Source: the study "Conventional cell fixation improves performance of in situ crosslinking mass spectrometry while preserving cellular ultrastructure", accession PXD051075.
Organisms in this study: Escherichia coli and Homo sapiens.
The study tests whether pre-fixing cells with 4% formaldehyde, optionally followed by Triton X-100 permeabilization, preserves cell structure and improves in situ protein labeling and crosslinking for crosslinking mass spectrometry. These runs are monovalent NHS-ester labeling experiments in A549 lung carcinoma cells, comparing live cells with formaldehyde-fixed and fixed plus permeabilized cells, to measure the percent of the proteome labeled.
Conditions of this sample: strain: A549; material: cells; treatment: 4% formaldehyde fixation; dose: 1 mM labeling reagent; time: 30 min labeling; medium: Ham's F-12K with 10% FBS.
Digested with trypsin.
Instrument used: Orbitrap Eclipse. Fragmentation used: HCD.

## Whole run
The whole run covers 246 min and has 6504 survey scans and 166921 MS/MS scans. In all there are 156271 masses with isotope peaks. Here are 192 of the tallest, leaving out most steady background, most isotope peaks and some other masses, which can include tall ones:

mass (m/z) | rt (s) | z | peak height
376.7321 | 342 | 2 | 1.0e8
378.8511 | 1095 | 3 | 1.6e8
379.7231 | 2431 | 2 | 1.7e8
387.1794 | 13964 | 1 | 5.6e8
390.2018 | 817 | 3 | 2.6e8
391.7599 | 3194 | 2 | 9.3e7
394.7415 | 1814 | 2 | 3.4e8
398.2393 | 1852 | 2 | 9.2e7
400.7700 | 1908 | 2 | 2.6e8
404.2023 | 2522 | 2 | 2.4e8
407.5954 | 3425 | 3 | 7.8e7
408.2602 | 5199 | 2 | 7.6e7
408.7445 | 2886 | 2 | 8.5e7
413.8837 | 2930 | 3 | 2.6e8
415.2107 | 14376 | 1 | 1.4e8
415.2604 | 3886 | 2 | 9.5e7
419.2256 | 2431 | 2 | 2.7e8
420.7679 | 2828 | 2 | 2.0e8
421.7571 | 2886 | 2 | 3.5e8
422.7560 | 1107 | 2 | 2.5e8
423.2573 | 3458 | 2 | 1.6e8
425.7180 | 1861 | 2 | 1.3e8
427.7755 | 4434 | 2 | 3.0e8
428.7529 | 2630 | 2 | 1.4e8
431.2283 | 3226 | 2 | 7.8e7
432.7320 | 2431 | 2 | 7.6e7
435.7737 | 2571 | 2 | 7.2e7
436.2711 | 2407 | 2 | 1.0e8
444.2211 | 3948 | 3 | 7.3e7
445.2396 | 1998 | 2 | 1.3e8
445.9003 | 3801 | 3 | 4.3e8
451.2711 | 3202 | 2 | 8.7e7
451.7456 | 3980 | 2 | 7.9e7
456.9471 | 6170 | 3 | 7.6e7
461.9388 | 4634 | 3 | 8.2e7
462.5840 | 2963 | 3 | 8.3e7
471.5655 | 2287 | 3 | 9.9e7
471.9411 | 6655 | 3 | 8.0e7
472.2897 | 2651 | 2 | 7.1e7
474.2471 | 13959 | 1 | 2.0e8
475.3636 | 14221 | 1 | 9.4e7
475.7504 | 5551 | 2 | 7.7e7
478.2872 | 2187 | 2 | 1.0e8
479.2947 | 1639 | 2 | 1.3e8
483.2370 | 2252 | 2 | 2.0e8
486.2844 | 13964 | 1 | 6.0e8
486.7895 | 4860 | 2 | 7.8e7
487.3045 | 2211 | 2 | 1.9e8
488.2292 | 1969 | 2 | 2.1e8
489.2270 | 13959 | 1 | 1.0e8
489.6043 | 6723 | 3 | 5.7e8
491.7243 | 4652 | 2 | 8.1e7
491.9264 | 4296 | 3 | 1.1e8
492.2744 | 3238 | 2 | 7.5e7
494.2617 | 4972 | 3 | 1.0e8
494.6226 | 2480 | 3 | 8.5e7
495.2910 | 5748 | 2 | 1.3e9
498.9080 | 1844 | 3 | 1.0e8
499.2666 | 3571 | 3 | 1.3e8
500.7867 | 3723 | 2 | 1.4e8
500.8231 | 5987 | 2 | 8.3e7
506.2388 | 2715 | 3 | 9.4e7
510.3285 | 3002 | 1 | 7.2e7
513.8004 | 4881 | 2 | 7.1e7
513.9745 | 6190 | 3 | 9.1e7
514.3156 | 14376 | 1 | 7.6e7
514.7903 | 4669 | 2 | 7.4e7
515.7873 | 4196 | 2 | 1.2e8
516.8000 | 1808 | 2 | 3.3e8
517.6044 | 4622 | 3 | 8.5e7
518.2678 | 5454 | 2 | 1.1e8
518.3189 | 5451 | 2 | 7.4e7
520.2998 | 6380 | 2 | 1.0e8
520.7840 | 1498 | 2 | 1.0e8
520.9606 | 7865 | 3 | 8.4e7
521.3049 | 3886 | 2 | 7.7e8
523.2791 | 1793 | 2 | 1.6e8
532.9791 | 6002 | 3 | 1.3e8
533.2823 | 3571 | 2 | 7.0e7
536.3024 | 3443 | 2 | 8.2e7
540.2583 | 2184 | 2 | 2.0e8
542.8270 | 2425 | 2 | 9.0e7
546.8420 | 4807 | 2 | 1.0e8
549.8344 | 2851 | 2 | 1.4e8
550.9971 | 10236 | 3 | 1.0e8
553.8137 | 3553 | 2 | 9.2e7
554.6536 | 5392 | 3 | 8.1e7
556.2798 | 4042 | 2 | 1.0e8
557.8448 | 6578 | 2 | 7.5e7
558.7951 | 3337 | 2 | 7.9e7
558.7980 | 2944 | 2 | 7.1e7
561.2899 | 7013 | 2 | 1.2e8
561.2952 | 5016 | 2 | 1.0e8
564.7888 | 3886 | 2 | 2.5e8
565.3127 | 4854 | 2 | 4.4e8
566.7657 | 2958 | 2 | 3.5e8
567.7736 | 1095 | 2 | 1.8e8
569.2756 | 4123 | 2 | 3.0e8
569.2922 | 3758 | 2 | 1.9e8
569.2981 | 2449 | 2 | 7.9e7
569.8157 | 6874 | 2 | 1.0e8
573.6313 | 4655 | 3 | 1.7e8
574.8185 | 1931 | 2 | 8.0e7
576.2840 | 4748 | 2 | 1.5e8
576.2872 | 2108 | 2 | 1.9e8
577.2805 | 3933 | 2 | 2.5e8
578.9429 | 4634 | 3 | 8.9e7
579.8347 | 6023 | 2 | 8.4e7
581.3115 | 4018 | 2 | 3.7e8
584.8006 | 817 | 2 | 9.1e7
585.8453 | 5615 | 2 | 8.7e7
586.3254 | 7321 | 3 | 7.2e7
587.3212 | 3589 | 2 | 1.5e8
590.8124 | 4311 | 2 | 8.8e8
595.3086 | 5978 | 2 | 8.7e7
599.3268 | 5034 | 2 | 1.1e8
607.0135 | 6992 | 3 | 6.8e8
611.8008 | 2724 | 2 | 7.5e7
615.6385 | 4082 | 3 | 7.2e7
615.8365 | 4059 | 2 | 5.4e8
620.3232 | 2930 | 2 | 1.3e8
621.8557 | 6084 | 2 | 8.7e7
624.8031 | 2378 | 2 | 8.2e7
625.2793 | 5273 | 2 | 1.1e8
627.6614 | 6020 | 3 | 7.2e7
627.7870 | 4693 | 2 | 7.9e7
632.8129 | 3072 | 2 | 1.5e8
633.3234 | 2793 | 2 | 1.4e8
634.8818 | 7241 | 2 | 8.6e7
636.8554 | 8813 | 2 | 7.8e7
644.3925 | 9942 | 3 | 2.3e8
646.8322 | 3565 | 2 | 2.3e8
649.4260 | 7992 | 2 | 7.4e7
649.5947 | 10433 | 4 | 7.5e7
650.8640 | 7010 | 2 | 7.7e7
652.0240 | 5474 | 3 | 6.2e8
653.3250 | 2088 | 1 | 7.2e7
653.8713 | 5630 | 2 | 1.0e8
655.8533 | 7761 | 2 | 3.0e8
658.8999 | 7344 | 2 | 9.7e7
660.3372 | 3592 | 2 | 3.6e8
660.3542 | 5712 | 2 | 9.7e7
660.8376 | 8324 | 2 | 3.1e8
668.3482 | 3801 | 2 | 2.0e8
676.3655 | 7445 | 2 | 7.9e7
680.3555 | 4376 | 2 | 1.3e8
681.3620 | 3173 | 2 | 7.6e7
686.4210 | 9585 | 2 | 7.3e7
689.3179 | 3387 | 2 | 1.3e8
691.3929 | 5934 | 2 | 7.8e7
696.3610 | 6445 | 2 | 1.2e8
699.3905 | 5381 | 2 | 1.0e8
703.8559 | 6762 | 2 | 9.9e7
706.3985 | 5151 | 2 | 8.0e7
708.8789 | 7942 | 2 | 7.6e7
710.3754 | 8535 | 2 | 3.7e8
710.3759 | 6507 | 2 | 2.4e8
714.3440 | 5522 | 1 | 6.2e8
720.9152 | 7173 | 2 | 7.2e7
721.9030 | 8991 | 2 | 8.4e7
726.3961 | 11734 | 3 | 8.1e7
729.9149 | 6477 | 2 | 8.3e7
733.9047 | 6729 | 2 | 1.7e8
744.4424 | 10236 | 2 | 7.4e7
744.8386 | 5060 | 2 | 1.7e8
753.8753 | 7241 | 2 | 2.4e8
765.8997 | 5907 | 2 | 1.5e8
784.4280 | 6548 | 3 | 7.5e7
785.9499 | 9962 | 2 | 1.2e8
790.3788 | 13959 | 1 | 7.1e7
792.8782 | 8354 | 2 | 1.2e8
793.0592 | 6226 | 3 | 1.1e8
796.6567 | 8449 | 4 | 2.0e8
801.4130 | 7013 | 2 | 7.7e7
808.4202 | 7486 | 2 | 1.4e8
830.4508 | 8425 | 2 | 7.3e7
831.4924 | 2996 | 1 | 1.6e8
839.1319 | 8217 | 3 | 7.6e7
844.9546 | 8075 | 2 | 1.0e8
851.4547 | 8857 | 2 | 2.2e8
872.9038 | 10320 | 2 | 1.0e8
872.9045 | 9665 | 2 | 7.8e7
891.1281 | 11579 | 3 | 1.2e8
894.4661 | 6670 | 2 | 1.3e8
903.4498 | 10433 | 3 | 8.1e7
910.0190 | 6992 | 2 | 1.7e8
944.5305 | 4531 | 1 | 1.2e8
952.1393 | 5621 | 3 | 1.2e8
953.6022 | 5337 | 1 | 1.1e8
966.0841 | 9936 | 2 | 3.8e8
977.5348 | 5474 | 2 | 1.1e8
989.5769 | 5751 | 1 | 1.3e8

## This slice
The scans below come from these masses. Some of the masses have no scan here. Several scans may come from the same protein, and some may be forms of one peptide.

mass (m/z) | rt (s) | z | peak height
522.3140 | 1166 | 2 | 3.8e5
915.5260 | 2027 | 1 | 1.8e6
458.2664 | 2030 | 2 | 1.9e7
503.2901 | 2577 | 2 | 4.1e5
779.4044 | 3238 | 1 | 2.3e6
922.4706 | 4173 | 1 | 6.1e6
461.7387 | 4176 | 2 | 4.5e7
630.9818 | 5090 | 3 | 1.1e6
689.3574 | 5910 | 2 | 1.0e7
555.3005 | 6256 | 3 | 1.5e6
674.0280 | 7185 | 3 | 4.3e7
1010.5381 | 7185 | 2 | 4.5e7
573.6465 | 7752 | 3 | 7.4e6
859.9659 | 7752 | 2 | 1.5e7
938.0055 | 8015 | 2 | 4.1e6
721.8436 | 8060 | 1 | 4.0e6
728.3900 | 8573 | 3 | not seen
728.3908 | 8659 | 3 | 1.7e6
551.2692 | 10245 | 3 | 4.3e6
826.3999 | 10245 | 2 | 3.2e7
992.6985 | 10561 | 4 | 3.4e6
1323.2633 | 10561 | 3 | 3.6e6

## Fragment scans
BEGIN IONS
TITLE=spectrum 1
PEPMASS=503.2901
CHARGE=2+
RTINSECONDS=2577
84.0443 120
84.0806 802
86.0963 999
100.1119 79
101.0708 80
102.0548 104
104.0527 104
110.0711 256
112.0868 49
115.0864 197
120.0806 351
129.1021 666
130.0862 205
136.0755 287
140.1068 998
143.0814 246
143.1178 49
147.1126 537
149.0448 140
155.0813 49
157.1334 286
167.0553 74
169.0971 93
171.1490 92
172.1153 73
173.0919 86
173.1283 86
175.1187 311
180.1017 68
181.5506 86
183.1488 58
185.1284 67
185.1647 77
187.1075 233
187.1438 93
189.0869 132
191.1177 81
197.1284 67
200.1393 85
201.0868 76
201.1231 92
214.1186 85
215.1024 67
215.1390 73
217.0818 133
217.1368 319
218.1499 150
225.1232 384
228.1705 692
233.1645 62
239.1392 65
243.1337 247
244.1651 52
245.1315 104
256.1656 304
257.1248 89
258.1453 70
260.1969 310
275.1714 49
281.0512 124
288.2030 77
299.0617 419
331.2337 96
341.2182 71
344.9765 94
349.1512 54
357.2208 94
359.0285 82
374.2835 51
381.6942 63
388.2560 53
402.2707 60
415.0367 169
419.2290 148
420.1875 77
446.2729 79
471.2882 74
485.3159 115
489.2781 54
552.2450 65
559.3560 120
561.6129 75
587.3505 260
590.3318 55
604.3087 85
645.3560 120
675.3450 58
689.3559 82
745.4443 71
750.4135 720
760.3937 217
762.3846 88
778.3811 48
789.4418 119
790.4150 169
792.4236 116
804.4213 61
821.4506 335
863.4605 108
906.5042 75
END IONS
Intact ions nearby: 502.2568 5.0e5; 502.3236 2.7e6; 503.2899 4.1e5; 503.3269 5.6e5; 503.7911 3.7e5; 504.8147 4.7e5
Call: (prop)-KAYGQALAK
P(correct): 50%
Lower-ranked matches: K(prop)AYGQALAK 40%
These differ only in where the modification sits.
Protein: Transketolase (TKT, P29401)
Fragment ions under the best match:
m/z 84.04: Imm-Q-NH3
m/z 84.08: Imm-K-NH3
m/z 86.10: Imm-L/I
m/z 101.07: Imm-Q
m/z 129.10: y1-H2O
m/z 130.09: y1-NH3
m/z 136.08: Imm-Y
m/z 147.11: y1
m/z 157.13: a1
m/z 185.13: b1
m/z 200.14: y2-H2O
m/z 201.12: y2-NH3
m/z 218.15: y2
m/z 228.17: a2
m/z 239.14: b2-NH3
m/z 256.17: b2
m/z 257.12: GQA internal
m/z 331.23: y3
m/z 349.15: YGQ internal
m/z 402.27: y4
m/z 419.23: b3
m/z 420.19: AYGQ internal
m/z 587.35: y6
m/z 604.31: b5
m/z 675.35: b6
m/z 750.41: y7
m/z 804.42: y8-NH3
m/z 821.45: y8

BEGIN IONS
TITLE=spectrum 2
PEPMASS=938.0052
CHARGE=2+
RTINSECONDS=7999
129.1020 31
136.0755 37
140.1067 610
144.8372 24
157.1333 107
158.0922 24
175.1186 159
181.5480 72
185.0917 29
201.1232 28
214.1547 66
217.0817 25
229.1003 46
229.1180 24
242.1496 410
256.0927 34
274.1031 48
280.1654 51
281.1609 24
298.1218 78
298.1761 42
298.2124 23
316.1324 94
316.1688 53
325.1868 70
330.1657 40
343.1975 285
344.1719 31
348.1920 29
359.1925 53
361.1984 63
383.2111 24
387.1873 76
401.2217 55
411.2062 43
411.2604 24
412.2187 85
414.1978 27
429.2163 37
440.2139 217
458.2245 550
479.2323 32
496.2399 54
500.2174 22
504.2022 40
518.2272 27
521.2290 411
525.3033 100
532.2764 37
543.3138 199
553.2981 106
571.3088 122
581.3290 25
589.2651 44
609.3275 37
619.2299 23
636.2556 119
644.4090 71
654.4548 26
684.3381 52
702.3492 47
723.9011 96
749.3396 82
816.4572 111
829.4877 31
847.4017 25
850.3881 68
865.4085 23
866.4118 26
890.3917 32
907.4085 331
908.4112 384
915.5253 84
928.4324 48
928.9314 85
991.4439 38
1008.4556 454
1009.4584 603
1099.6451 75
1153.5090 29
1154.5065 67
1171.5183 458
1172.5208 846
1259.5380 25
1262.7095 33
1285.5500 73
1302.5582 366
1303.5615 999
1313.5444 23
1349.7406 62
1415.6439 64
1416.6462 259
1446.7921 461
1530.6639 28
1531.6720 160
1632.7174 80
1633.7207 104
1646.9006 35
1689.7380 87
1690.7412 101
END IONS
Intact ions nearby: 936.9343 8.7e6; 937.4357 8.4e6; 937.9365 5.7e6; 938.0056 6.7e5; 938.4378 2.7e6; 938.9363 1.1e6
Call: MPSLPSYK(prop)VGDK(prop)IATR
P(correct): 40%
Lower-ranked matches: none found
Protein: Transketolase (TKT, P29401), if the peptide is right
Fragment ions:
m/z 136.08: Imm-Y
m/z 158.09: y1-NH3
m/z 175.12: y1
m/z 229.10: b2
m/z 298.12: b3-H2O
m/z 316.13: b3
m/z 401.22: a4
m/z 411.21: b4-H2O
m/z 429.22: b4
m/z 644.41: y5
m/z 723.90: y12(2+)
m/z 816.46: y7
m/z 915.53: y8
m/z 1099.65: y9
m/z 1262.71: y10
m/z 1349.74: y11
m/z 1446.79: y12
m/z 1646.90: y14

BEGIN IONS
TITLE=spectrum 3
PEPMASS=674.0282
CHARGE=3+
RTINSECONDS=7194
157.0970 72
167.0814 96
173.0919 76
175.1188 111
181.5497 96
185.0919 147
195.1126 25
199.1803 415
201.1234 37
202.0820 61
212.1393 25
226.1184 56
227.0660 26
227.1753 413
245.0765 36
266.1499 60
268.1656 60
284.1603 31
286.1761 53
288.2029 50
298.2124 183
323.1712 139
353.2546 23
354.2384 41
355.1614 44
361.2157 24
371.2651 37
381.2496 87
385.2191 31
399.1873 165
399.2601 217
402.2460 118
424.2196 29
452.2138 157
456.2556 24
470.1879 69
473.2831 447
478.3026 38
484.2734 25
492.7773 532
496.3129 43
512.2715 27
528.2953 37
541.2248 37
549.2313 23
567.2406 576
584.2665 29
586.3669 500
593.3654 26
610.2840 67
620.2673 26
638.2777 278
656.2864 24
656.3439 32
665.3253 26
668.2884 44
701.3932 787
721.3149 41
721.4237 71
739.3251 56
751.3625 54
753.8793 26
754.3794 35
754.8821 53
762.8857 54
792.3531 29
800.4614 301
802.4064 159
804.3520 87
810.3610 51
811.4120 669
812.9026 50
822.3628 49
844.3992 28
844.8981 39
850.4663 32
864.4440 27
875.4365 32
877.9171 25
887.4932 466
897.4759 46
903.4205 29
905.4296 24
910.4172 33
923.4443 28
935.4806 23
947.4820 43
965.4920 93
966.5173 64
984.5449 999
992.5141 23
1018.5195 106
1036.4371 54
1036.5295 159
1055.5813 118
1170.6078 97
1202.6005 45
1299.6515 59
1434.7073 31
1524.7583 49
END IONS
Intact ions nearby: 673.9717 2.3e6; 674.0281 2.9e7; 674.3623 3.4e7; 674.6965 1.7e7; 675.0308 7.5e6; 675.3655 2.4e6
Call: ILATPPQEDAPSVDIANIR
P(correct): 99%
Lower-ranked matches: none found
Protein: Transketolase (TKT, P29401)
Fragment ions:
m/z 157.10: PS-CO internal
m/z 167.08: PS-H2O internal
m/z 173.09: AT internal
m/z 175.12: y1
m/z 185.09: PS internal
m/z 195.11: PP internal
m/z 199.18: a2
m/z 226.12: PQ internal
m/z 227.07: ED-H2O internal
m/z 227.18: b2
m/z 245.08: ED internal
m/z 266.15: PSV-H2O internal
m/z 268.17: LAT-H2O internal
m/z 284.16: PSV internal
m/z 286.18: LAT internal
m/z 288.20: y2
m/z 298.21: b3
m/z 323.17: PPQ internal
m/z 355.16: PQE internal
m/z 371.27: a4
m/z 381.25: b4-H2O
m/z 385.22: y3-NH3
m/z 399.19: PSVD internal
m/z 399.26: b4
m/z 402.25: y3
m/z 424.22: TPPQ internal
m/z 452.21: PPQE internal
m/z 456.26: y4-NH3
m/z 470.19: PQED internal
m/z 473.28: y4
m/z 478.30: b5-H2O
m/z 492.78: y9(2+)
m/z 496.31: b5
m/z 512.27: PSVDI internal
m/z 528.30: y10(2+)
m/z 541.22: PQEDA internal
m/z 567.24: PPQED internal
m/z 586.37: y5
m/z 593.37: b6
m/z 638.28: PPQEDA internal
m/z 701.39: y6
m/z 721.42: b7
m/z 753.88: y14-H2O(2+)
m/z 754.38: y14-NH3(2+)
m/z 754.88: y14-NH3(2+) 13C
m/z 762.89: y14(2+)
m/z 800.46: y7
m/z 802.41: y15-H2O(2+)
m/z 811.41: y15(2+)
m/z 850.47: b8
m/z 887.49: y8
m/z 947.48: b9-H2O
m/z 965.49: b9
m/z 984.54: y9
m/z 1018.52: b10-H2O
m/z 1036.53: b10
m/z 1055.58: y10
m/z 1170.61: y11
m/z 1202.60: b12-H2O
m/z 1299.65: y12
m/z 1434.71: b14
m/z 1524.76: y14

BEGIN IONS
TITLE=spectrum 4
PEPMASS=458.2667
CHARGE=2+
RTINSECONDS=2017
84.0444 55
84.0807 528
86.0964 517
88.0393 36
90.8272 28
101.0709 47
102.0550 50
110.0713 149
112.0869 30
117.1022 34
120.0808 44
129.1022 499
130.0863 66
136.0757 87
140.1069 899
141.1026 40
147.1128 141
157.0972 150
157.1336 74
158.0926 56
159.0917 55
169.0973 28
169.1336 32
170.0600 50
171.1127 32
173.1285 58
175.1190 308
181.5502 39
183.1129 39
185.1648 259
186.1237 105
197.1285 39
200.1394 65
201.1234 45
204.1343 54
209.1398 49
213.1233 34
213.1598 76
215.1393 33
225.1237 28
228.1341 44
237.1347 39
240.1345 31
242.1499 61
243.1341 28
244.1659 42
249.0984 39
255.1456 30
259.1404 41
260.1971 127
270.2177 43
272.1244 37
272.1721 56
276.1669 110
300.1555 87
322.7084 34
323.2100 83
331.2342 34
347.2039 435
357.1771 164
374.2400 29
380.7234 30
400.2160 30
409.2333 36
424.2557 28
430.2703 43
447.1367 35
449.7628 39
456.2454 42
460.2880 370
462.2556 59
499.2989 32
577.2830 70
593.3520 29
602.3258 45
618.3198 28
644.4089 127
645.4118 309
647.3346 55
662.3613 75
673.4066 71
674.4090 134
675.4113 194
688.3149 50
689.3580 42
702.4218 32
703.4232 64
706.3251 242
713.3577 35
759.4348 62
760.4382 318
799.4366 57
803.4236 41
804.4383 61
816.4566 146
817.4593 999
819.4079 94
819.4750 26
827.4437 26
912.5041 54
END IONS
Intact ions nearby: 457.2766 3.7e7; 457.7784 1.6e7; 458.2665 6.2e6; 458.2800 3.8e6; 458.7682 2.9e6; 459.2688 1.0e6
Call: VGDK(prop)IATR
P(correct): 90%
Lower-ranked matches: none found
Protein: Transketolase (TKT, P29401) (or a close relative)
Fragment ions:
m/z 86.10: Imm-L/I
m/z 88.04: Imm-D
m/z 112.09: Imm-R-NH3
m/z 129.10: a2
m/z 157.10: b2
m/z 158.09: y1-NH3
m/z 175.12: y1
m/z 259.14: y2-NH3
m/z 272.12: b3
m/z 276.17: y2
m/z 322.71: y5(2+)
m/z 347.20: y3
m/z 357.18: GDK(prop) internal
m/z 400.22: y7-NH3(2+)
m/z 456.25: b4
m/z 460.29: y4
m/z 644.41: y5
m/z 759.43: y6
m/z 799.44: y7-NH3
m/z 816.46: y7

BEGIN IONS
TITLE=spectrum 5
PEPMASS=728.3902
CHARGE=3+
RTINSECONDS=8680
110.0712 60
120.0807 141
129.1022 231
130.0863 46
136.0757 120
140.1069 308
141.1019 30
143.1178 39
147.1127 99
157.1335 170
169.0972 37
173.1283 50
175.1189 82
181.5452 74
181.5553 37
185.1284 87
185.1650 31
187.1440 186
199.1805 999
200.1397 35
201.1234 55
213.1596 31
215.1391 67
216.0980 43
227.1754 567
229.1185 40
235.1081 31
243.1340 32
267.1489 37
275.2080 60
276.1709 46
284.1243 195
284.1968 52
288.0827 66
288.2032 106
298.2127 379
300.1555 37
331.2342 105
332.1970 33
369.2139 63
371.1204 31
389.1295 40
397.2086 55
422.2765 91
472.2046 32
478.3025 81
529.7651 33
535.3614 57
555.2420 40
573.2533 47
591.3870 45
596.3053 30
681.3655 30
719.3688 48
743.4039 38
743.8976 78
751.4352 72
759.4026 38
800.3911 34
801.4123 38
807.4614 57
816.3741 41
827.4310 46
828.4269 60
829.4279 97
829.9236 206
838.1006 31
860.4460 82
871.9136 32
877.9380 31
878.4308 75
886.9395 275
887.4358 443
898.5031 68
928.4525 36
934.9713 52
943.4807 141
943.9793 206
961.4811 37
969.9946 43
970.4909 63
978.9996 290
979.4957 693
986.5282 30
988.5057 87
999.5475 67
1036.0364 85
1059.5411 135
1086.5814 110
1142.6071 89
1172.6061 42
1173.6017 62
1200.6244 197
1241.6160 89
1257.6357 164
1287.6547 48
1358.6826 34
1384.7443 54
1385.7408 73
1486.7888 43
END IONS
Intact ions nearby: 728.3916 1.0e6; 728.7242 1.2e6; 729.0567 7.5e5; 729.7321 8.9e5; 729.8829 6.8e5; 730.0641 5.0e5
Call: IIALDGDTK(prop)NSTFSEIFKK
P(correct): 90%
Lower-ranked matches: none found
Protein: Transketolase (TKT, P29401)
Fragment ions:
m/z 120.08: Imm-F
m/z 129.10: y1-H2O
m/z 130.09: y1-NH3
m/z 147.11: y1
m/z 199.18: a2
m/z 227.18: b2
m/z 275.21: y2
m/z 288.08: DGD internal
m/z 298.21: b3
m/z 300.16: ALD internal
m/z 389.13: DGDT internal
m/z 422.28: y3
m/z 535.36: y4
m/z 743.40: y12(2+)
m/z 751.44: y6
m/z 829.43: y14(2+)
m/z 877.94: y15-H2O(2+)
m/z 878.43: y15-NH3(2+)
m/z 886.94: y15(2+)
m/z 887.44: y15(2+) 13C
m/z 898.50: y7
m/z 934.97: y16-NH3(2+)
m/z 943.48: y16(2+)
m/z 943.98: y16(2+) 13C
m/z 969.99: y17-H2O(2+)
m/z 970.49: y17-NH3(2+)
m/z 979.00: y17(2+)
m/z 999.55: y8
m/z 1086.58: y9
m/z 1200.62: y10
m/z 1384.74: y11
m/z 1385.74: y11 13C

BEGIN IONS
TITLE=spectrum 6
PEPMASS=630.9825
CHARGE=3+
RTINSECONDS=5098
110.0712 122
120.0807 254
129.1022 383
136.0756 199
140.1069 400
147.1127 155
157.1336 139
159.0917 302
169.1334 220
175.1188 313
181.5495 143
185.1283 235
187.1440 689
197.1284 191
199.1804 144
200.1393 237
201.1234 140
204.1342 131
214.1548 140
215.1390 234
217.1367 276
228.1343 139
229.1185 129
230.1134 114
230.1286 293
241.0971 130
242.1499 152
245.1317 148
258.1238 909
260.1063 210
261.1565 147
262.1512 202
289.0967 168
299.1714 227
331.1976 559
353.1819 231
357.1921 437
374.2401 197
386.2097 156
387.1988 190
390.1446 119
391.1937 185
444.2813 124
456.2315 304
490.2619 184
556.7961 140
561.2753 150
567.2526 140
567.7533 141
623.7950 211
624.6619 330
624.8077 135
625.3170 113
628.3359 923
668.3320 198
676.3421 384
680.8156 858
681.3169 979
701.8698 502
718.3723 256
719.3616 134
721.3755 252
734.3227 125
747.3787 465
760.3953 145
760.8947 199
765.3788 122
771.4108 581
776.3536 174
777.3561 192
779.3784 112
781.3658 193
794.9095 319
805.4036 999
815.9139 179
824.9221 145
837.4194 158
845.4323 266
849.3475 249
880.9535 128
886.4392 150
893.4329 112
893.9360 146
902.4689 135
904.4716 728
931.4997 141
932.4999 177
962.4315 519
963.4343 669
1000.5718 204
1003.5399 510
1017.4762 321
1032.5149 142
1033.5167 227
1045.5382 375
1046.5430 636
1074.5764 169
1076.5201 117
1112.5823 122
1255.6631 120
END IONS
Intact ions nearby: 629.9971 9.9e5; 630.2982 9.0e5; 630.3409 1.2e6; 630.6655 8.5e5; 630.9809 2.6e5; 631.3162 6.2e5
Call: NSTFSEIFKK(prop)EHPDR
P(correct): 30%
Lower-ranked matches: none found
Protein: Transketolase (TKT, P29401), if the peptide is right
Fragment ions:
m/z 110.07: Imm-H
m/z 120.08: Imm-F
m/z 175.12: y1
m/z 387.20: y3
m/z 556.80: y8(2+)
m/z 721.38: y11(2+)
m/z 794.91: y12(2+)
m/z 837.42: y6
m/z 845.43: y13(2+)
m/z 1112.58: y8

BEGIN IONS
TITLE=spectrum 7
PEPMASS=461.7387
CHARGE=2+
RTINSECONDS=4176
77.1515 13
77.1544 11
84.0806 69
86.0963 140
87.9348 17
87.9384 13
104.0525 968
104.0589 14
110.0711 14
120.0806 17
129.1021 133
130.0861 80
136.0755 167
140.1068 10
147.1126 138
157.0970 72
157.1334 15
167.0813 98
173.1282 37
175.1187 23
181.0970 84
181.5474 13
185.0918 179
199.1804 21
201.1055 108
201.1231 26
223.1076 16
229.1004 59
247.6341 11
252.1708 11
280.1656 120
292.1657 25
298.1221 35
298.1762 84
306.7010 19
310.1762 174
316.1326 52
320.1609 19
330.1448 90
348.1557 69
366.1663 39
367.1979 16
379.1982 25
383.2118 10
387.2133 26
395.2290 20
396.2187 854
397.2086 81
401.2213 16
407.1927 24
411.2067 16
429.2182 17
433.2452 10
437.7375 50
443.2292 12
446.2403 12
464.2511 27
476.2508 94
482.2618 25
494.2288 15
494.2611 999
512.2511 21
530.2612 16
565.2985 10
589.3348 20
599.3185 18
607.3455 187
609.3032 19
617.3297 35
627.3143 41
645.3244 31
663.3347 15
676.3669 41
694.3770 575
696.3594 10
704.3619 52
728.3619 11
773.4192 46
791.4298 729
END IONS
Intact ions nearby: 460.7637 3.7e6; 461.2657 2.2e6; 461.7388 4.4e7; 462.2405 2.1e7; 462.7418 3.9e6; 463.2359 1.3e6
Call: MPSLPSYK
P(correct): 99%
Lower-ranked matches: none found
Protein: Transketolase (TKT, P29401)
Fragment ions:
m/z 84.08: Imm-K-NH3
m/z 86.10: Imm-L/I
m/z 104.05: Imm-M
m/z 129.10: y1-H2O
m/z 130.09: y1-NH3
m/z 136.08: Imm-Y
m/z 147.11: y1
m/z 157.10: PS-CO internal
m/z 167.08: PS-H2O internal
m/z 173.13: SL-CO internal
m/z 185.09: PS internal
m/z 201.11: a2
m/z 201.12: SL internal
m/z 229.10: b2
m/z 247.63: y4(2+)
m/z 280.17: PSL-H2O internal
m/z 292.17: y2-H2O
m/z 298.12: b3-H2O
m/z 298.18: PSL internal
m/z 310.18: y2
m/z 316.13: b3
m/z 330.14: PSY-H2O internal
m/z 348.16: PSY internal
m/z 379.20: y3-H2O
m/z 387.21: y7-H2O(2+)
m/z 395.23: PSLP internal
m/z 396.22: y7(2+)
m/z 397.21: y3
m/z 401.22: a4
m/z 411.21: b4-H2O
m/z 429.22: b4
m/z 476.25: y4-H2O
m/z 482.26: PSLPS internal
m/z 494.26: y4
m/z 589.33: y5-H2O
m/z 607.35: y5
m/z 645.32: PSLPSY internal
m/z 676.37: y6-H2O
m/z 694.38: y6
m/z 773.42: y7-H2O
m/z 791.43: y7

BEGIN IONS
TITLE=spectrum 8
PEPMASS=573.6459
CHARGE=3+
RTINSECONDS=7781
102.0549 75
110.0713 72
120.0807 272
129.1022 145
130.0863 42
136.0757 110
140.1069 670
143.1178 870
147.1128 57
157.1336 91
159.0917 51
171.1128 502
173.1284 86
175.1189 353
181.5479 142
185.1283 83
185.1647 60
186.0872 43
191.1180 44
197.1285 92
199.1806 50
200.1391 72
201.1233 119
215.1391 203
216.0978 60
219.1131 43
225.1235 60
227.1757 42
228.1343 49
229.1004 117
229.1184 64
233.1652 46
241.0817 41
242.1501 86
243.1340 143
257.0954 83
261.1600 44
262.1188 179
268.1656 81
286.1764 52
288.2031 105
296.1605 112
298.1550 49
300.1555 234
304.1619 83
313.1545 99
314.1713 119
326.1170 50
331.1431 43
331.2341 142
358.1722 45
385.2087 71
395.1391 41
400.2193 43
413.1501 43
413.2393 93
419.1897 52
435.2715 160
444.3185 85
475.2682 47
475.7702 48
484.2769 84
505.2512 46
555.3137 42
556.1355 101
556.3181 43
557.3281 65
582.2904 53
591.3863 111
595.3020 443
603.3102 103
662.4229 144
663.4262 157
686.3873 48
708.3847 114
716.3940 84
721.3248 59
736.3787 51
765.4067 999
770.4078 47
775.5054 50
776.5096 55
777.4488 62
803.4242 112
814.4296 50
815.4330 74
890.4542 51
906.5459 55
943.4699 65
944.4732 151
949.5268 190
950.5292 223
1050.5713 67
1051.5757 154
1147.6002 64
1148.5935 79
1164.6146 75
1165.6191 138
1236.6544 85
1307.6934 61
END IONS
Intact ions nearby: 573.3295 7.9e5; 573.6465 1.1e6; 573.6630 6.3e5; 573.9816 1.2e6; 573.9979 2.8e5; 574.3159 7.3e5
Call: AVELAANTK(prop)GIC(cam)FIR
P(correct): 90%
Lower-ranked matches: none found
Protein: Transketolase (TKT, P29401)
Fragment ions:
m/z 102.05: Imm-E
m/z 120.08: Imm-F
m/z 143.12: a2
m/z 157.13: LA-CO internal
m/z 171.11: b2
m/z 175.12: y1
m/z 185.13: LA internal
m/z 186.09: AN internal
m/z 201.12: VE-CO internal
m/z 215.14: EL-CO internal
m/z 216.10: NT internal
m/z 225.12: EL-H2O internal
m/z 229.12: VE internal
m/z 233.17: FI-CO internal
m/z 242.15: K(prop)G internal
m/z 243.13: EL internal
m/z 261.16: FI internal
m/z 268.17: TK(prop)-H2O internal
m/z 286.18: TK(prop) internal
m/z 288.20: y2
m/z 296.16: ELA-H2O internal
m/z 298.16: y4(2+)
m/z 300.16: b3
m/z 314.17: ELA internal
m/z 331.14: GIC(cam) internal
m/z 358.17: AANT internal
m/z 385.21: ELAA internal
m/z 400.22: NTK(prop) internal
m/z 413.24: b4
m/z 435.27: y3
m/z 475.27: y7(2+)
m/z 475.77: y7(2+) 13C
m/z 484.28: b5
m/z 555.31: b6
m/z 595.30: y4
m/z 708.38: y5
m/z 765.41: y6
m/z 770.41: b8
m/z 949.53: y7
m/z 950.53: y7 13C
m/z 1050.57: y8
m/z 1147.60: y9-NH3
m/z 1148.59: y9-NH3 13C
m/z 1164.61: y9

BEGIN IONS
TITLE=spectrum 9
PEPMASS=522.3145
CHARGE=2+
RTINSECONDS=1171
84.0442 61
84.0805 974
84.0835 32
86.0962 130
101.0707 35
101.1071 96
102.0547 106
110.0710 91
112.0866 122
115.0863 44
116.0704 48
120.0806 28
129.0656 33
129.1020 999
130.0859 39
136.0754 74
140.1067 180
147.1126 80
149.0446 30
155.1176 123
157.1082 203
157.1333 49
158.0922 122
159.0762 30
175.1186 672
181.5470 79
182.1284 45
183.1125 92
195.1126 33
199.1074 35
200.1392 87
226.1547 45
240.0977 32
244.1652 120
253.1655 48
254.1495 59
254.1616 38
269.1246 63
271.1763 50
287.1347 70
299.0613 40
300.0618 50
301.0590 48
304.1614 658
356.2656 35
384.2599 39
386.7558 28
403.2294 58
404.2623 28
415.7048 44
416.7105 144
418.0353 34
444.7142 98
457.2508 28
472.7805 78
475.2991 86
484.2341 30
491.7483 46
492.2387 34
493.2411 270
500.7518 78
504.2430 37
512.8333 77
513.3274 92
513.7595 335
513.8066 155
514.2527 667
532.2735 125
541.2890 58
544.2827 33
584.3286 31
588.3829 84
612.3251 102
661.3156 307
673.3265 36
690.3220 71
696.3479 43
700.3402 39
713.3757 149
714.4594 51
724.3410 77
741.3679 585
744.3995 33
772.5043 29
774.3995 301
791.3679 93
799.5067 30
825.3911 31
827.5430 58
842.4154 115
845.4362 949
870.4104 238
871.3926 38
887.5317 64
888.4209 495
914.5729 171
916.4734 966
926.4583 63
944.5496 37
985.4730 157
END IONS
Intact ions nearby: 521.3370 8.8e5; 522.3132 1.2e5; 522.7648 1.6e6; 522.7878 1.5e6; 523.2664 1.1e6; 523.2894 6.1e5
Call: VGDK(prop)IATRK
P(correct): 40%
Lower-ranked matches: none found
Protein: Transketolase (TKT, P29401) (or a close relative), if the peptide is right
Fragment ions:
m/z 84.08: Imm-K-NH3
m/z 86.10: Imm-L/I
m/z 101.11: Imm-K
m/z 112.09: Imm-R-NH3
m/z 129.10: a2
m/z 130.09: y1-NH3
m/z 147.11: y1
m/z 386.76: y6(2+)
m/z 404.26: y3
m/z 472.78: y8(2+)
m/z 475.30: y4
m/z 588.38: y5
m/z 772.50: y6
m/z 887.53: y7
m/z 944.55: y8

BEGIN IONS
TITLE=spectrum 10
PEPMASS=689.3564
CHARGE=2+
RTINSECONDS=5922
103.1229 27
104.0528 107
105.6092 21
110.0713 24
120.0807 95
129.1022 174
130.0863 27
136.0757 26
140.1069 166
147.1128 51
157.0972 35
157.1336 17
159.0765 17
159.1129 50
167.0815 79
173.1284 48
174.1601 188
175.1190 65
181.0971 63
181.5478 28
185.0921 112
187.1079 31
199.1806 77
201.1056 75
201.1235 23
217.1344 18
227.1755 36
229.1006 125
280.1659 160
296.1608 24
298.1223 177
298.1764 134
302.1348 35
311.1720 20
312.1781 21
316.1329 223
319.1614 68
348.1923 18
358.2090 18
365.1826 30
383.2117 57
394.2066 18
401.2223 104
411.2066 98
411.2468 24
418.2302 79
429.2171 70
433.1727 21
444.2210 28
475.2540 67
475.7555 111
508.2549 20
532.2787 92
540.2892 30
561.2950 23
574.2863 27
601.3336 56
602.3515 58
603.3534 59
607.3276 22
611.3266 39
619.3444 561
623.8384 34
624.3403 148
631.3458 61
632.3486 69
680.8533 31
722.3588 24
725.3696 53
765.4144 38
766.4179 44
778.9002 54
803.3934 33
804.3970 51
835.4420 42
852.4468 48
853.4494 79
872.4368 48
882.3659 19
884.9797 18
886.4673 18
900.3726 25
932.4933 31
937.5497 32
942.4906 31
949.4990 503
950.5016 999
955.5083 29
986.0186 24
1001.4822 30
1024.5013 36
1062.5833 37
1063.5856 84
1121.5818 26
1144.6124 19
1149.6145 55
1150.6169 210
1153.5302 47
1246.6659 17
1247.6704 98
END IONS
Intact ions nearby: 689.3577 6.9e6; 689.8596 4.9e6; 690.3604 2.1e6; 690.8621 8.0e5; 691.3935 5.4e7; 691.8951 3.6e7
Against scan 7, this peptide measures about 455.24 Da heavier. Recurring here: that scan's b2, b3, b4 and y1. Moved by the same mass, divided by the ion's charge: that scan's y2 to 765.41 (y6 here), y3 to 852.45 (y7 here), y4 to 949.50 (y8 here), y4(2+) to 475.25 (y8(2+) here), y5 to 1062.58 (y9 here).
Call: MPSLPSYK(prop)VGDK
P(correct): 90%
Lower-ranked matches: none found
Protein: Transketolase (TKT, P29401)
Fragment ions:
m/z 104.05: Imm-M
m/z 129.10: y1-H2O
m/z 130.09: y1-NH3
m/z 136.08: Imm-Y
m/z 147.11: y1
m/z 201.11: a2
m/z 229.10: b2
m/z 280.17: PSL-H2O internal
m/z 298.12: b3-H2O
m/z 298.18: PSL internal
m/z 302.13: y3-NH3
m/z 316.13: b3
m/z 319.16: y3
m/z 383.21: y6(2+)
m/z 401.22: a4
m/z 411.21: b4-H2O
m/z 418.23: y4
m/z 429.22: b4
m/z 475.25: y8(2+)
m/z 508.25: b5-H2O
m/z 532.28: PSYK(prop) internal
m/z 602.35: y5
m/z 623.84: y11(2+)
m/z 631.35: PSYK(prop)V internal
m/z 765.41: y6
m/z 852.45: y7
m/z 949.50: y8
m/z 1062.58: y9
m/z 1149.61: y10
m/z 1246.67: y11

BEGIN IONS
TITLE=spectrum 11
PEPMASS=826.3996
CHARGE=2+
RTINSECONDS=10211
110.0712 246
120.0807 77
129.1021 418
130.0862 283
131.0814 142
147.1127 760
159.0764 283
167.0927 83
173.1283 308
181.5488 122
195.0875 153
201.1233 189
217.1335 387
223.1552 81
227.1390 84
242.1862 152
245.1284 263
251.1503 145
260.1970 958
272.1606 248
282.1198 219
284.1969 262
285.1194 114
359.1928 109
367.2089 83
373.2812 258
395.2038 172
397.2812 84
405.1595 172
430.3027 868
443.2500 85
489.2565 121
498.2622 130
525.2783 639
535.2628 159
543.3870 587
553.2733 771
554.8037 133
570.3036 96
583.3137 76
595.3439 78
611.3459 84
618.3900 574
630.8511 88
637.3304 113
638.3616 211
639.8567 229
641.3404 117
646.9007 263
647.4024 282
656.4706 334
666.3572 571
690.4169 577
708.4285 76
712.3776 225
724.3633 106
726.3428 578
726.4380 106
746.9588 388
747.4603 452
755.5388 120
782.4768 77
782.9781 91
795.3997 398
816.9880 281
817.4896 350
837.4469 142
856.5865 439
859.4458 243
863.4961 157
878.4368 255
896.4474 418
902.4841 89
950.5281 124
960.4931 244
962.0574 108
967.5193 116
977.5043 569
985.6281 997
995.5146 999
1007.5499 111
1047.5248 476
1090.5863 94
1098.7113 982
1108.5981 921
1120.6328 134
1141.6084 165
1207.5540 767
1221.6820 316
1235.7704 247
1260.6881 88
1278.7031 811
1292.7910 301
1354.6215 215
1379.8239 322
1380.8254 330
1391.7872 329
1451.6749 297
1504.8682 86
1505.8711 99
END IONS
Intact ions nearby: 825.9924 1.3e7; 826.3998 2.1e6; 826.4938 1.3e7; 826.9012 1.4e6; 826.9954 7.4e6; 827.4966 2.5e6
Call: TVPFC(cam)STFAAFFTR
P(correct): 99%
Lower-ranked matches: none found
Protein: Transketolase (TKT, P29401)
Fragment ions:
m/z 120.08: Imm-F
m/z 173.13: a2
m/z 201.12: b2
m/z 553.27: y4-NH3
m/z 570.30: y4
m/z 641.34: y5
m/z 712.38: y6
m/z 726.34: y12(2+)
m/z 859.45: y7
m/z 960.49: y8
m/z 1047.52: y9
m/z 1207.55: y10
m/z 1354.62: y11
m/z 1451.67: y12
Looks chimeric with: SALSGHLETVILGLLK/2 at m/z 825.99, with y1 147.11, b2 159.08, y2 260.20, b3 272.16, b4 359.19, y3 373.28, y4 430.30, y5 543.39, y6 656.47, b7 666.36, y7 755.54, b8 795.40, y8 856.59, b9 896.45, y9 985.63, b10 995.51, y10 1098.71, b11 1108.60, b12 1221.68, y11 1235.77, b13 1278.70, y12 1292.79, y13 1379.82, b14 1391.79, b15 1504.87

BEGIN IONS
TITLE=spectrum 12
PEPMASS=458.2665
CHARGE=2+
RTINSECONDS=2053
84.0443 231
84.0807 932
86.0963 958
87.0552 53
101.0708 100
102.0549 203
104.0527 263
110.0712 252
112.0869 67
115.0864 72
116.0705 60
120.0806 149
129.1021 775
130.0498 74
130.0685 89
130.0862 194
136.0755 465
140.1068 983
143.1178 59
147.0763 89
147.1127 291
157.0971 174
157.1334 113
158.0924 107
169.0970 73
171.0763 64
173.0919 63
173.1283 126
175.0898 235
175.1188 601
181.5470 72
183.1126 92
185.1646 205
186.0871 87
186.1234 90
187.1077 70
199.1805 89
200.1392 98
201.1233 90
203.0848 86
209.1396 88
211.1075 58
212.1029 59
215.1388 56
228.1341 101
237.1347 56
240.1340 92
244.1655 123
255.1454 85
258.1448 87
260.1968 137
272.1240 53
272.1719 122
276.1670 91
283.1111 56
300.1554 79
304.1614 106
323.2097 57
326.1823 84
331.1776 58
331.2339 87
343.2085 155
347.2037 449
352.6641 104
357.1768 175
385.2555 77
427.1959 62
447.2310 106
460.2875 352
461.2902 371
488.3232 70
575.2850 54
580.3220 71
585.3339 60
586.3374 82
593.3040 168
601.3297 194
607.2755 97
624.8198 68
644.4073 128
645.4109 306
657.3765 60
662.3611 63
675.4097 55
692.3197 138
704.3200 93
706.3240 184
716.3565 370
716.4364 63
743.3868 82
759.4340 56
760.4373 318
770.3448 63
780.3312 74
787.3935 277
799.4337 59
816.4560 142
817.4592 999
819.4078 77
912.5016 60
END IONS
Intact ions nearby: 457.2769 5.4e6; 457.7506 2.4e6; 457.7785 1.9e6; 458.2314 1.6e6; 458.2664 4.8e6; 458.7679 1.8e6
Same precursor as scan 4. Shared peaks include scan 4's b3, y1, y2, y3, y4, y5, y6 and y7.
Call: VGDK(prop)IATR
P(correct): 90%
Lower-ranked matches: none found
Protein: Transketolase (TKT, P29401) (or a close relative)
Fragment ions:
m/z 86.10: Imm-L/I
m/z 112.09: Imm-R-NH3
m/z 129.10: a2
m/z 157.10: b2
m/z 158.09: y1-NH3
m/z 175.12: y1
m/z 272.12: b3
m/z 276.17: y2
m/z 347.20: y3
m/z 357.18: GDK(prop) internal
m/z 460.29: y4
m/z 644.41: y5
m/z 759.43: y6
m/z 799.43: y7-NH3
m/z 816.46: y7

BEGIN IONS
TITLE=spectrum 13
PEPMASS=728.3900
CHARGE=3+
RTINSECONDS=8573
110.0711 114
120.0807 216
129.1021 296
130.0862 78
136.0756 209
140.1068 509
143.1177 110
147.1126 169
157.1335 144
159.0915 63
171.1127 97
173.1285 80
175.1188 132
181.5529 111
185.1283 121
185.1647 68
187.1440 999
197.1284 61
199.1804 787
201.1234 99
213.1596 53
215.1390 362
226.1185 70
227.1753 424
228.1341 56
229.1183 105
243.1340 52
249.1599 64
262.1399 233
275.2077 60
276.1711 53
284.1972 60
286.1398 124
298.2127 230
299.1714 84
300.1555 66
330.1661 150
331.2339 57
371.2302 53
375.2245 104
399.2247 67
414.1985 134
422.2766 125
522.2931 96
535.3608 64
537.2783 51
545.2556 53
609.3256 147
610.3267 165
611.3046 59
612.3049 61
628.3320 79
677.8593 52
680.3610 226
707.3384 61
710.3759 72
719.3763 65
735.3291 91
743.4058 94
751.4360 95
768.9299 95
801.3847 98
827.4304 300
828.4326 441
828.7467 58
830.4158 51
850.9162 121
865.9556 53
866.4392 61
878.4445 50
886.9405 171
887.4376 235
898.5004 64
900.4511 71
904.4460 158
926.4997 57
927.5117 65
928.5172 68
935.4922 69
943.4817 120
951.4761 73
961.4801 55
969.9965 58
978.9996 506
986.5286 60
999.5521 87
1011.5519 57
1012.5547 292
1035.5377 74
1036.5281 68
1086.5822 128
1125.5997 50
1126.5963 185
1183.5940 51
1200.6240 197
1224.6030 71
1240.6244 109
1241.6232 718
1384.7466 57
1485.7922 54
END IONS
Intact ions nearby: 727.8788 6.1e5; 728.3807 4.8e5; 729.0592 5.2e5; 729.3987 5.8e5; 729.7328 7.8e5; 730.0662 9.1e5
Same precursor as scan 5, but 2 min earlier. The peaks in common include that scan's y8, y9, y10, y11, y12(2+), y15(2+), y16(2+) and y17(2+).
Call: IIALDGDTK(prop)NSTFSEIFKK
P(correct): 90%
Lower-ranked matches: none found
Protein: Transketolase (TKT, P29401)
Fragment ions:
m/z 120.08: Imm-F
m/z 129.10: y1-H2O
m/z 130.09: y1-NH3
m/z 147.11: y1
m/z 199.18: a2
m/z 227.18: b2
m/z 275.21: y2
m/z 286.14: LDG internal
m/z 298.21: b3
m/z 300.16: ALD internal
m/z 330.17: SEI internal
m/z 422.28: y3
m/z 535.36: y4
m/z 680.36: b7-H2O
m/z 743.41: y12(2+)
m/z 751.44: y6
m/z 886.94: y15(2+)
m/z 887.44: y15(2+) 13C
m/z 898.50: y7
m/z 943.48: y16(2+)
m/z 970.00: y17-H2O(2+)
m/z 979.00: y17(2+)
m/z 999.55: y8
m/z 1035.54: y18(2+)
m/z 1086.58: y9
m/z 1183.59: y10-NH3
m/z 1200.62: y10
m/z 1384.75: y11
m/z 1485.79: y12

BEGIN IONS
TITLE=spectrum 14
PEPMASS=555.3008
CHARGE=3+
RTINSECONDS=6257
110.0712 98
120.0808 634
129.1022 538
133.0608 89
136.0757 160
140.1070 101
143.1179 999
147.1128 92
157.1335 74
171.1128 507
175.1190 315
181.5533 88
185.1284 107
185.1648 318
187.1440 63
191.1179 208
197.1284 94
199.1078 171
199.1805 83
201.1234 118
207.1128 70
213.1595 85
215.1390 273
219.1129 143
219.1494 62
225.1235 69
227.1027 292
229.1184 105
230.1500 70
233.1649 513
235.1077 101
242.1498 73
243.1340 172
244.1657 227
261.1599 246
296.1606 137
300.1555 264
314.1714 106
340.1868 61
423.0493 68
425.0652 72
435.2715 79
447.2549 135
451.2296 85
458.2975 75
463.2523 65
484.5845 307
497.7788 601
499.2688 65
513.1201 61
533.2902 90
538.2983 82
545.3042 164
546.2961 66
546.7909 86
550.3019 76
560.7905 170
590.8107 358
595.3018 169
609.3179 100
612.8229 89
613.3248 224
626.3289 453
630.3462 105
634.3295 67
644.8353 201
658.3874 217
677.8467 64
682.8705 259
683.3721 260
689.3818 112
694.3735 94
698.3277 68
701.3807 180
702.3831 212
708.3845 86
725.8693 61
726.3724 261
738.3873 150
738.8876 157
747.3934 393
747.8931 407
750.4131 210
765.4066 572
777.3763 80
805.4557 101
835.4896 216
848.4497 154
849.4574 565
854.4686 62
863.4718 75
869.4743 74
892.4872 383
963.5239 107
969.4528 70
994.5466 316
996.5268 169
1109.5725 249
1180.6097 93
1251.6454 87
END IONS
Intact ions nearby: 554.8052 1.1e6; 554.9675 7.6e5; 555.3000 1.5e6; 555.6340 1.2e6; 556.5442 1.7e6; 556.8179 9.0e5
Relative to scan 8, the neutral mass is about 55.04 Da lighter. Shared peaks include scan 8's b2, b3, y1, y3, y4, y5 and y6. Moved by the same mass: that scan's y9 to 1109.57.
Call: AVELAAN(deam)TKGIC(cam)FIR
P(correct): 99%
Lower-ranked matches: none found
Protein: Transketolase (TKT, P29401)
Fragment ions:
m/z 120.08: Imm-F
m/z 143.12: a2
m/z 171.11: b2
m/z 175.12: y1
m/z 296.16: ELA-H2O internal
m/z 300.16: b3
m/z 314.17: ELA internal
m/z 435.27: y3
m/z 447.25: y7(2+)
m/z 497.78: y8(2+)
m/z 590.81: y10(2+)
m/z 595.30: y4
m/z 626.33: y11(2+)
m/z 682.87: y12(2+)
m/z 683.37: y12(2+) 13C
m/z 708.38: y5
m/z 738.39: y13-H2O(2+)
m/z 738.89: y13-H2O(2+) 13C
m/z 747.39: y13(2+)
m/z 747.89: y13(2+) 13C
m/z 765.41: y6
m/z 994.55: y8
m/z 1109.57: y9
m/z 1180.61: y10
m/z 1251.65: y11

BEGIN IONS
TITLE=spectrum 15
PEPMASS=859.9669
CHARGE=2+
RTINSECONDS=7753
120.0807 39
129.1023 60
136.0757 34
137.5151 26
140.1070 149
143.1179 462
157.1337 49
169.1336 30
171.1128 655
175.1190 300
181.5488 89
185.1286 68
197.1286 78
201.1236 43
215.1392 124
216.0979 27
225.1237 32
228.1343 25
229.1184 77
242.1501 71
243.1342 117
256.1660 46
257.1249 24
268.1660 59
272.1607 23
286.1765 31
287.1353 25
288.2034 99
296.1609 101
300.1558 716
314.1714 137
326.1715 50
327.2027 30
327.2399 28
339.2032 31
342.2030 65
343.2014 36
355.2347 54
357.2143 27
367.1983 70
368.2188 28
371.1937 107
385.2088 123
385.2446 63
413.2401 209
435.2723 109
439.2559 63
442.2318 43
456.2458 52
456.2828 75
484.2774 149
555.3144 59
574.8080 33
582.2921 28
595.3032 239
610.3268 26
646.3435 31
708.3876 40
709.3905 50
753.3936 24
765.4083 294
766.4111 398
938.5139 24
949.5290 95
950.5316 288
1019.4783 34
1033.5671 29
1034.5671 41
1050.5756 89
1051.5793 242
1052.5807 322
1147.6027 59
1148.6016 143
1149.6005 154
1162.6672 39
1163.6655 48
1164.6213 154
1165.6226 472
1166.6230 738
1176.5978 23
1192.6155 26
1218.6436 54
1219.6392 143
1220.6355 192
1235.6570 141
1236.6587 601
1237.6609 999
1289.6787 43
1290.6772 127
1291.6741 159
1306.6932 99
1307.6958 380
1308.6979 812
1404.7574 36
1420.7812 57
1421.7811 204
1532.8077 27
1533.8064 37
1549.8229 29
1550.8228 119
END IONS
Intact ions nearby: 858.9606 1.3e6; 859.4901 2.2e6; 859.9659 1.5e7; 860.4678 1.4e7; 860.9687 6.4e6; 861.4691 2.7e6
Same neutral mass as scan 8, in a different charge state and at about the same time. The peaks in common include that scan's y2, y3, y4, y5, y6, y7, y8 and y9.
Call: AVELAANTK(prop)GIC(cam)FIR
P(correct): 90%
Lower-ranked matches: none found
Protein: Transketolase (TKT, P29401)
Fragment ions:
m/z 120.08: Imm-F
m/z 143.12: a2
m/z 171.11: b2
m/z 175.12: y1
m/z 256.17: LAA internal
m/z 257.12: AAN internal
m/z 272.16: a3
m/z 287.14: ANT internal
m/z 288.20: y2
m/z 296.16: ELA-H2O internal
m/z 300.16: b3
m/z 314.17: ELA internal
m/z 342.20: VEL internal
m/z 355.23: K(prop)GI internal
m/z 385.21: ELAA internal
m/z 385.24: a4
m/z 413.24: b4
m/z 435.27: y3
m/z 456.28: a5
m/z 484.28: b5
m/z 555.31: b6
m/z 595.30: y4
m/z 708.39: y5
m/z 765.41: y6
m/z 949.53: y7
m/z 1050.58: y8
m/z 1147.60: y9-NH3
m/z 1164.62: y9
m/z 1235.66: y10
m/z 1289.68: y11-NH3
m/z 1306.69: y11

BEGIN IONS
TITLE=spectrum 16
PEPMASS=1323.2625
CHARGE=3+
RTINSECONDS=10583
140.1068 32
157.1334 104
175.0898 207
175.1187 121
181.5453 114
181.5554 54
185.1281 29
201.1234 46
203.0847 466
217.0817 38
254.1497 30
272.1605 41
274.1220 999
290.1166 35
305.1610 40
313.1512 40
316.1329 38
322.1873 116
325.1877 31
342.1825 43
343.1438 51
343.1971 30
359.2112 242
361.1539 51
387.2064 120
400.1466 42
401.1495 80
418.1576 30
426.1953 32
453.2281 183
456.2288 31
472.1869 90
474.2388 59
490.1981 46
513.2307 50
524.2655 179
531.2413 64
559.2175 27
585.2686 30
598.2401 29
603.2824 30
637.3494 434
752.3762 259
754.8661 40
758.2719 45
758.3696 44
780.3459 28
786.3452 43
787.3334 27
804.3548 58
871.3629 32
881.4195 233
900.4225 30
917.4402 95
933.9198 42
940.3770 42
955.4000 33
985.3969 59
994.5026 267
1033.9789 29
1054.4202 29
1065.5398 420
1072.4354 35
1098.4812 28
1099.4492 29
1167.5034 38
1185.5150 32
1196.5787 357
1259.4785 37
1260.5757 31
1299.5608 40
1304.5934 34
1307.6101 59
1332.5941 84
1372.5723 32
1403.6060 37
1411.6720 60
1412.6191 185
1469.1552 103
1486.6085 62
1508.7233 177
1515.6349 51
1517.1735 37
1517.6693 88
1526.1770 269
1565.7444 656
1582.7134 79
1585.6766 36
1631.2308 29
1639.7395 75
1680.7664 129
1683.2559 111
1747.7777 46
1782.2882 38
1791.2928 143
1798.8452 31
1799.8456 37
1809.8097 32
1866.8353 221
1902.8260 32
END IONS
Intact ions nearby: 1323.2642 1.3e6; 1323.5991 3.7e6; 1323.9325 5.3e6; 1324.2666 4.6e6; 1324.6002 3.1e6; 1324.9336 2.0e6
Call: MAAISESNINLC(cam)GSHC(cam)GVSIGEDGPSQMALEDLAMFR
P(correct): 99%
Lower-ranked matches: none found
Protein: Transketolase (TKT, P29401)
Fragment ions:
m/z 157.13: AI-CO internal
m/z 175.09: a2
m/z 175.12: y1
m/z 185.13: AI internal
m/z 201.12: IS internal
m/z 203.08: b2
m/z 217.08: SE internal
m/z 254.15: AIS-H2O internal
m/z 272.16: AIS internal
m/z 274.12: b3
m/z 305.16: y2-NH3
m/z 313.15: PSQ internal
m/z 322.19: y2
m/z 343.20: AAIS internal
m/z 359.21: a4
m/z 387.21: b4
m/z 418.16: SESN internal
m/z 453.23: y3
m/z 456.23: b5-H2O
m/z 474.24: b5
m/z 524.27: y4
m/z 585.27: b6-H2O
m/z 603.28: b6
m/z 637.35: y5
m/z 752.38: y6
m/z 754.87: y13(2+)
m/z 786.35: b8-H2O
m/z 787.33: b8-NH3
m/z 804.35: b8
m/z 881.42: y7
m/z 917.44: b9
m/z 933.92: y17(2+)
m/z 994.50: y8
m/z 1033.98: y19(2+)
m/z 1065.54: y9
m/z 1196.58: y10
m/z 1260.58: y23(2+)
m/z 1304.59: b12
m/z 1307.61: y11-NH3
m/z 1332.59: y25(2+)
m/z 1403.61: y26-H2O(2+)
m/z 1411.67: y12
m/z 1412.62: y26(2+)
m/z 1469.16: y27(2+)
m/z 1508.72: y13
m/z 1517.17: y28-H2O(2+)
m/z 1517.67: y28-NH3(2+)
m/z 1526.18: y28(2+)
m/z 1565.74: y14
m/z 1582.71: y29(2+)
m/z 1631.23: y30-NH3(2+)
m/z 1639.74: y30(2+)
m/z 1680.77: y15
m/z 1683.26: y31(2+)
m/z 1747.78: y32(2+)
m/z 1782.29: y33-H2O(2+)
m/z 1791.29: y33(2+)
m/z 1809.81: y16
m/z 1866.84: y17

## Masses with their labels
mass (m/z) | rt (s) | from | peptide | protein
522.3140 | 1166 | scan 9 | VGDK(prop)IATRK (only a guess) | TKT (or a close relative), if the peptide is right
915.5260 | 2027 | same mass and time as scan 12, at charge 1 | VGDK(prop)IATR | TKT (or a close relative)
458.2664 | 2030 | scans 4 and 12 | VGDK(prop)IATR | TKT (or a close relative)
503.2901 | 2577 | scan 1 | (prop)-KAYGQALAK (site uncertain) | TKT
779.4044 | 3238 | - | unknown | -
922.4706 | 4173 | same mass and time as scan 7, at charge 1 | MPSLPSYK | TKT
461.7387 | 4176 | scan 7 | MPSLPSYK | TKT
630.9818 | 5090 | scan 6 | NSTFSEIFKK(prop)EHPDR (only a guess) | TKT, if the peptide is right
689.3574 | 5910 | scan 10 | MPSLPSYK(prop)VGDK | TKT
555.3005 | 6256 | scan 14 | AVELAAN(deam)TKGIC(cam)FIR | TKT
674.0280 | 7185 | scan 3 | ILATPPQEDAPSVDIANIR | TKT
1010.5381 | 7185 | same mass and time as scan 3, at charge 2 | ILATPPQEDAPSVDIANIR | TKT
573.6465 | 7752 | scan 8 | AVELAANTK(prop)GIC(cam)FIR | TKT
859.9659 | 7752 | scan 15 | AVELAANTK(prop)GIC(cam)FIR | TKT
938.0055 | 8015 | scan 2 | MPSLPSYK(prop)VGDK(prop)IATR (only a guess) | TKT, if the peptide is right
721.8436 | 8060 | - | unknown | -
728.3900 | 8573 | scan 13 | IIALDGDTK(prop)NSTFSEIFKK | TKT
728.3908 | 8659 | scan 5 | IIALDGDTK(prop)NSTFSEIFKK | TKT
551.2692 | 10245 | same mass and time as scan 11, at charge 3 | TVPFC(cam)STFAAFFTR | TKT
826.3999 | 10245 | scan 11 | TVPFC(cam)STFAAFFTR | TKT
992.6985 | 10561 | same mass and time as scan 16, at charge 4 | MAAISESNINLC(cam)GSHC(cam)GVSIGEDGPSQMALEDLAMFR | TKT
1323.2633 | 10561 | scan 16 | MAAISESNINLC(cam)GSHC(cam)GVSIGEDGPSQMALEDLAMFR | TKT

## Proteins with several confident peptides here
- Scans 1, 3, 4, 5, 7, 8, 10, 11, 12, 13, 14, 15 and 16: 9 peptides of Transketolase (TKT, P29401). These scans cover residues 284-327, 335-353, 382-395, 402-438 and 457-471 of its 623 residues. 1 of the peptides could also come from a close relative. Scans 2, 6 and 9 may belong here too.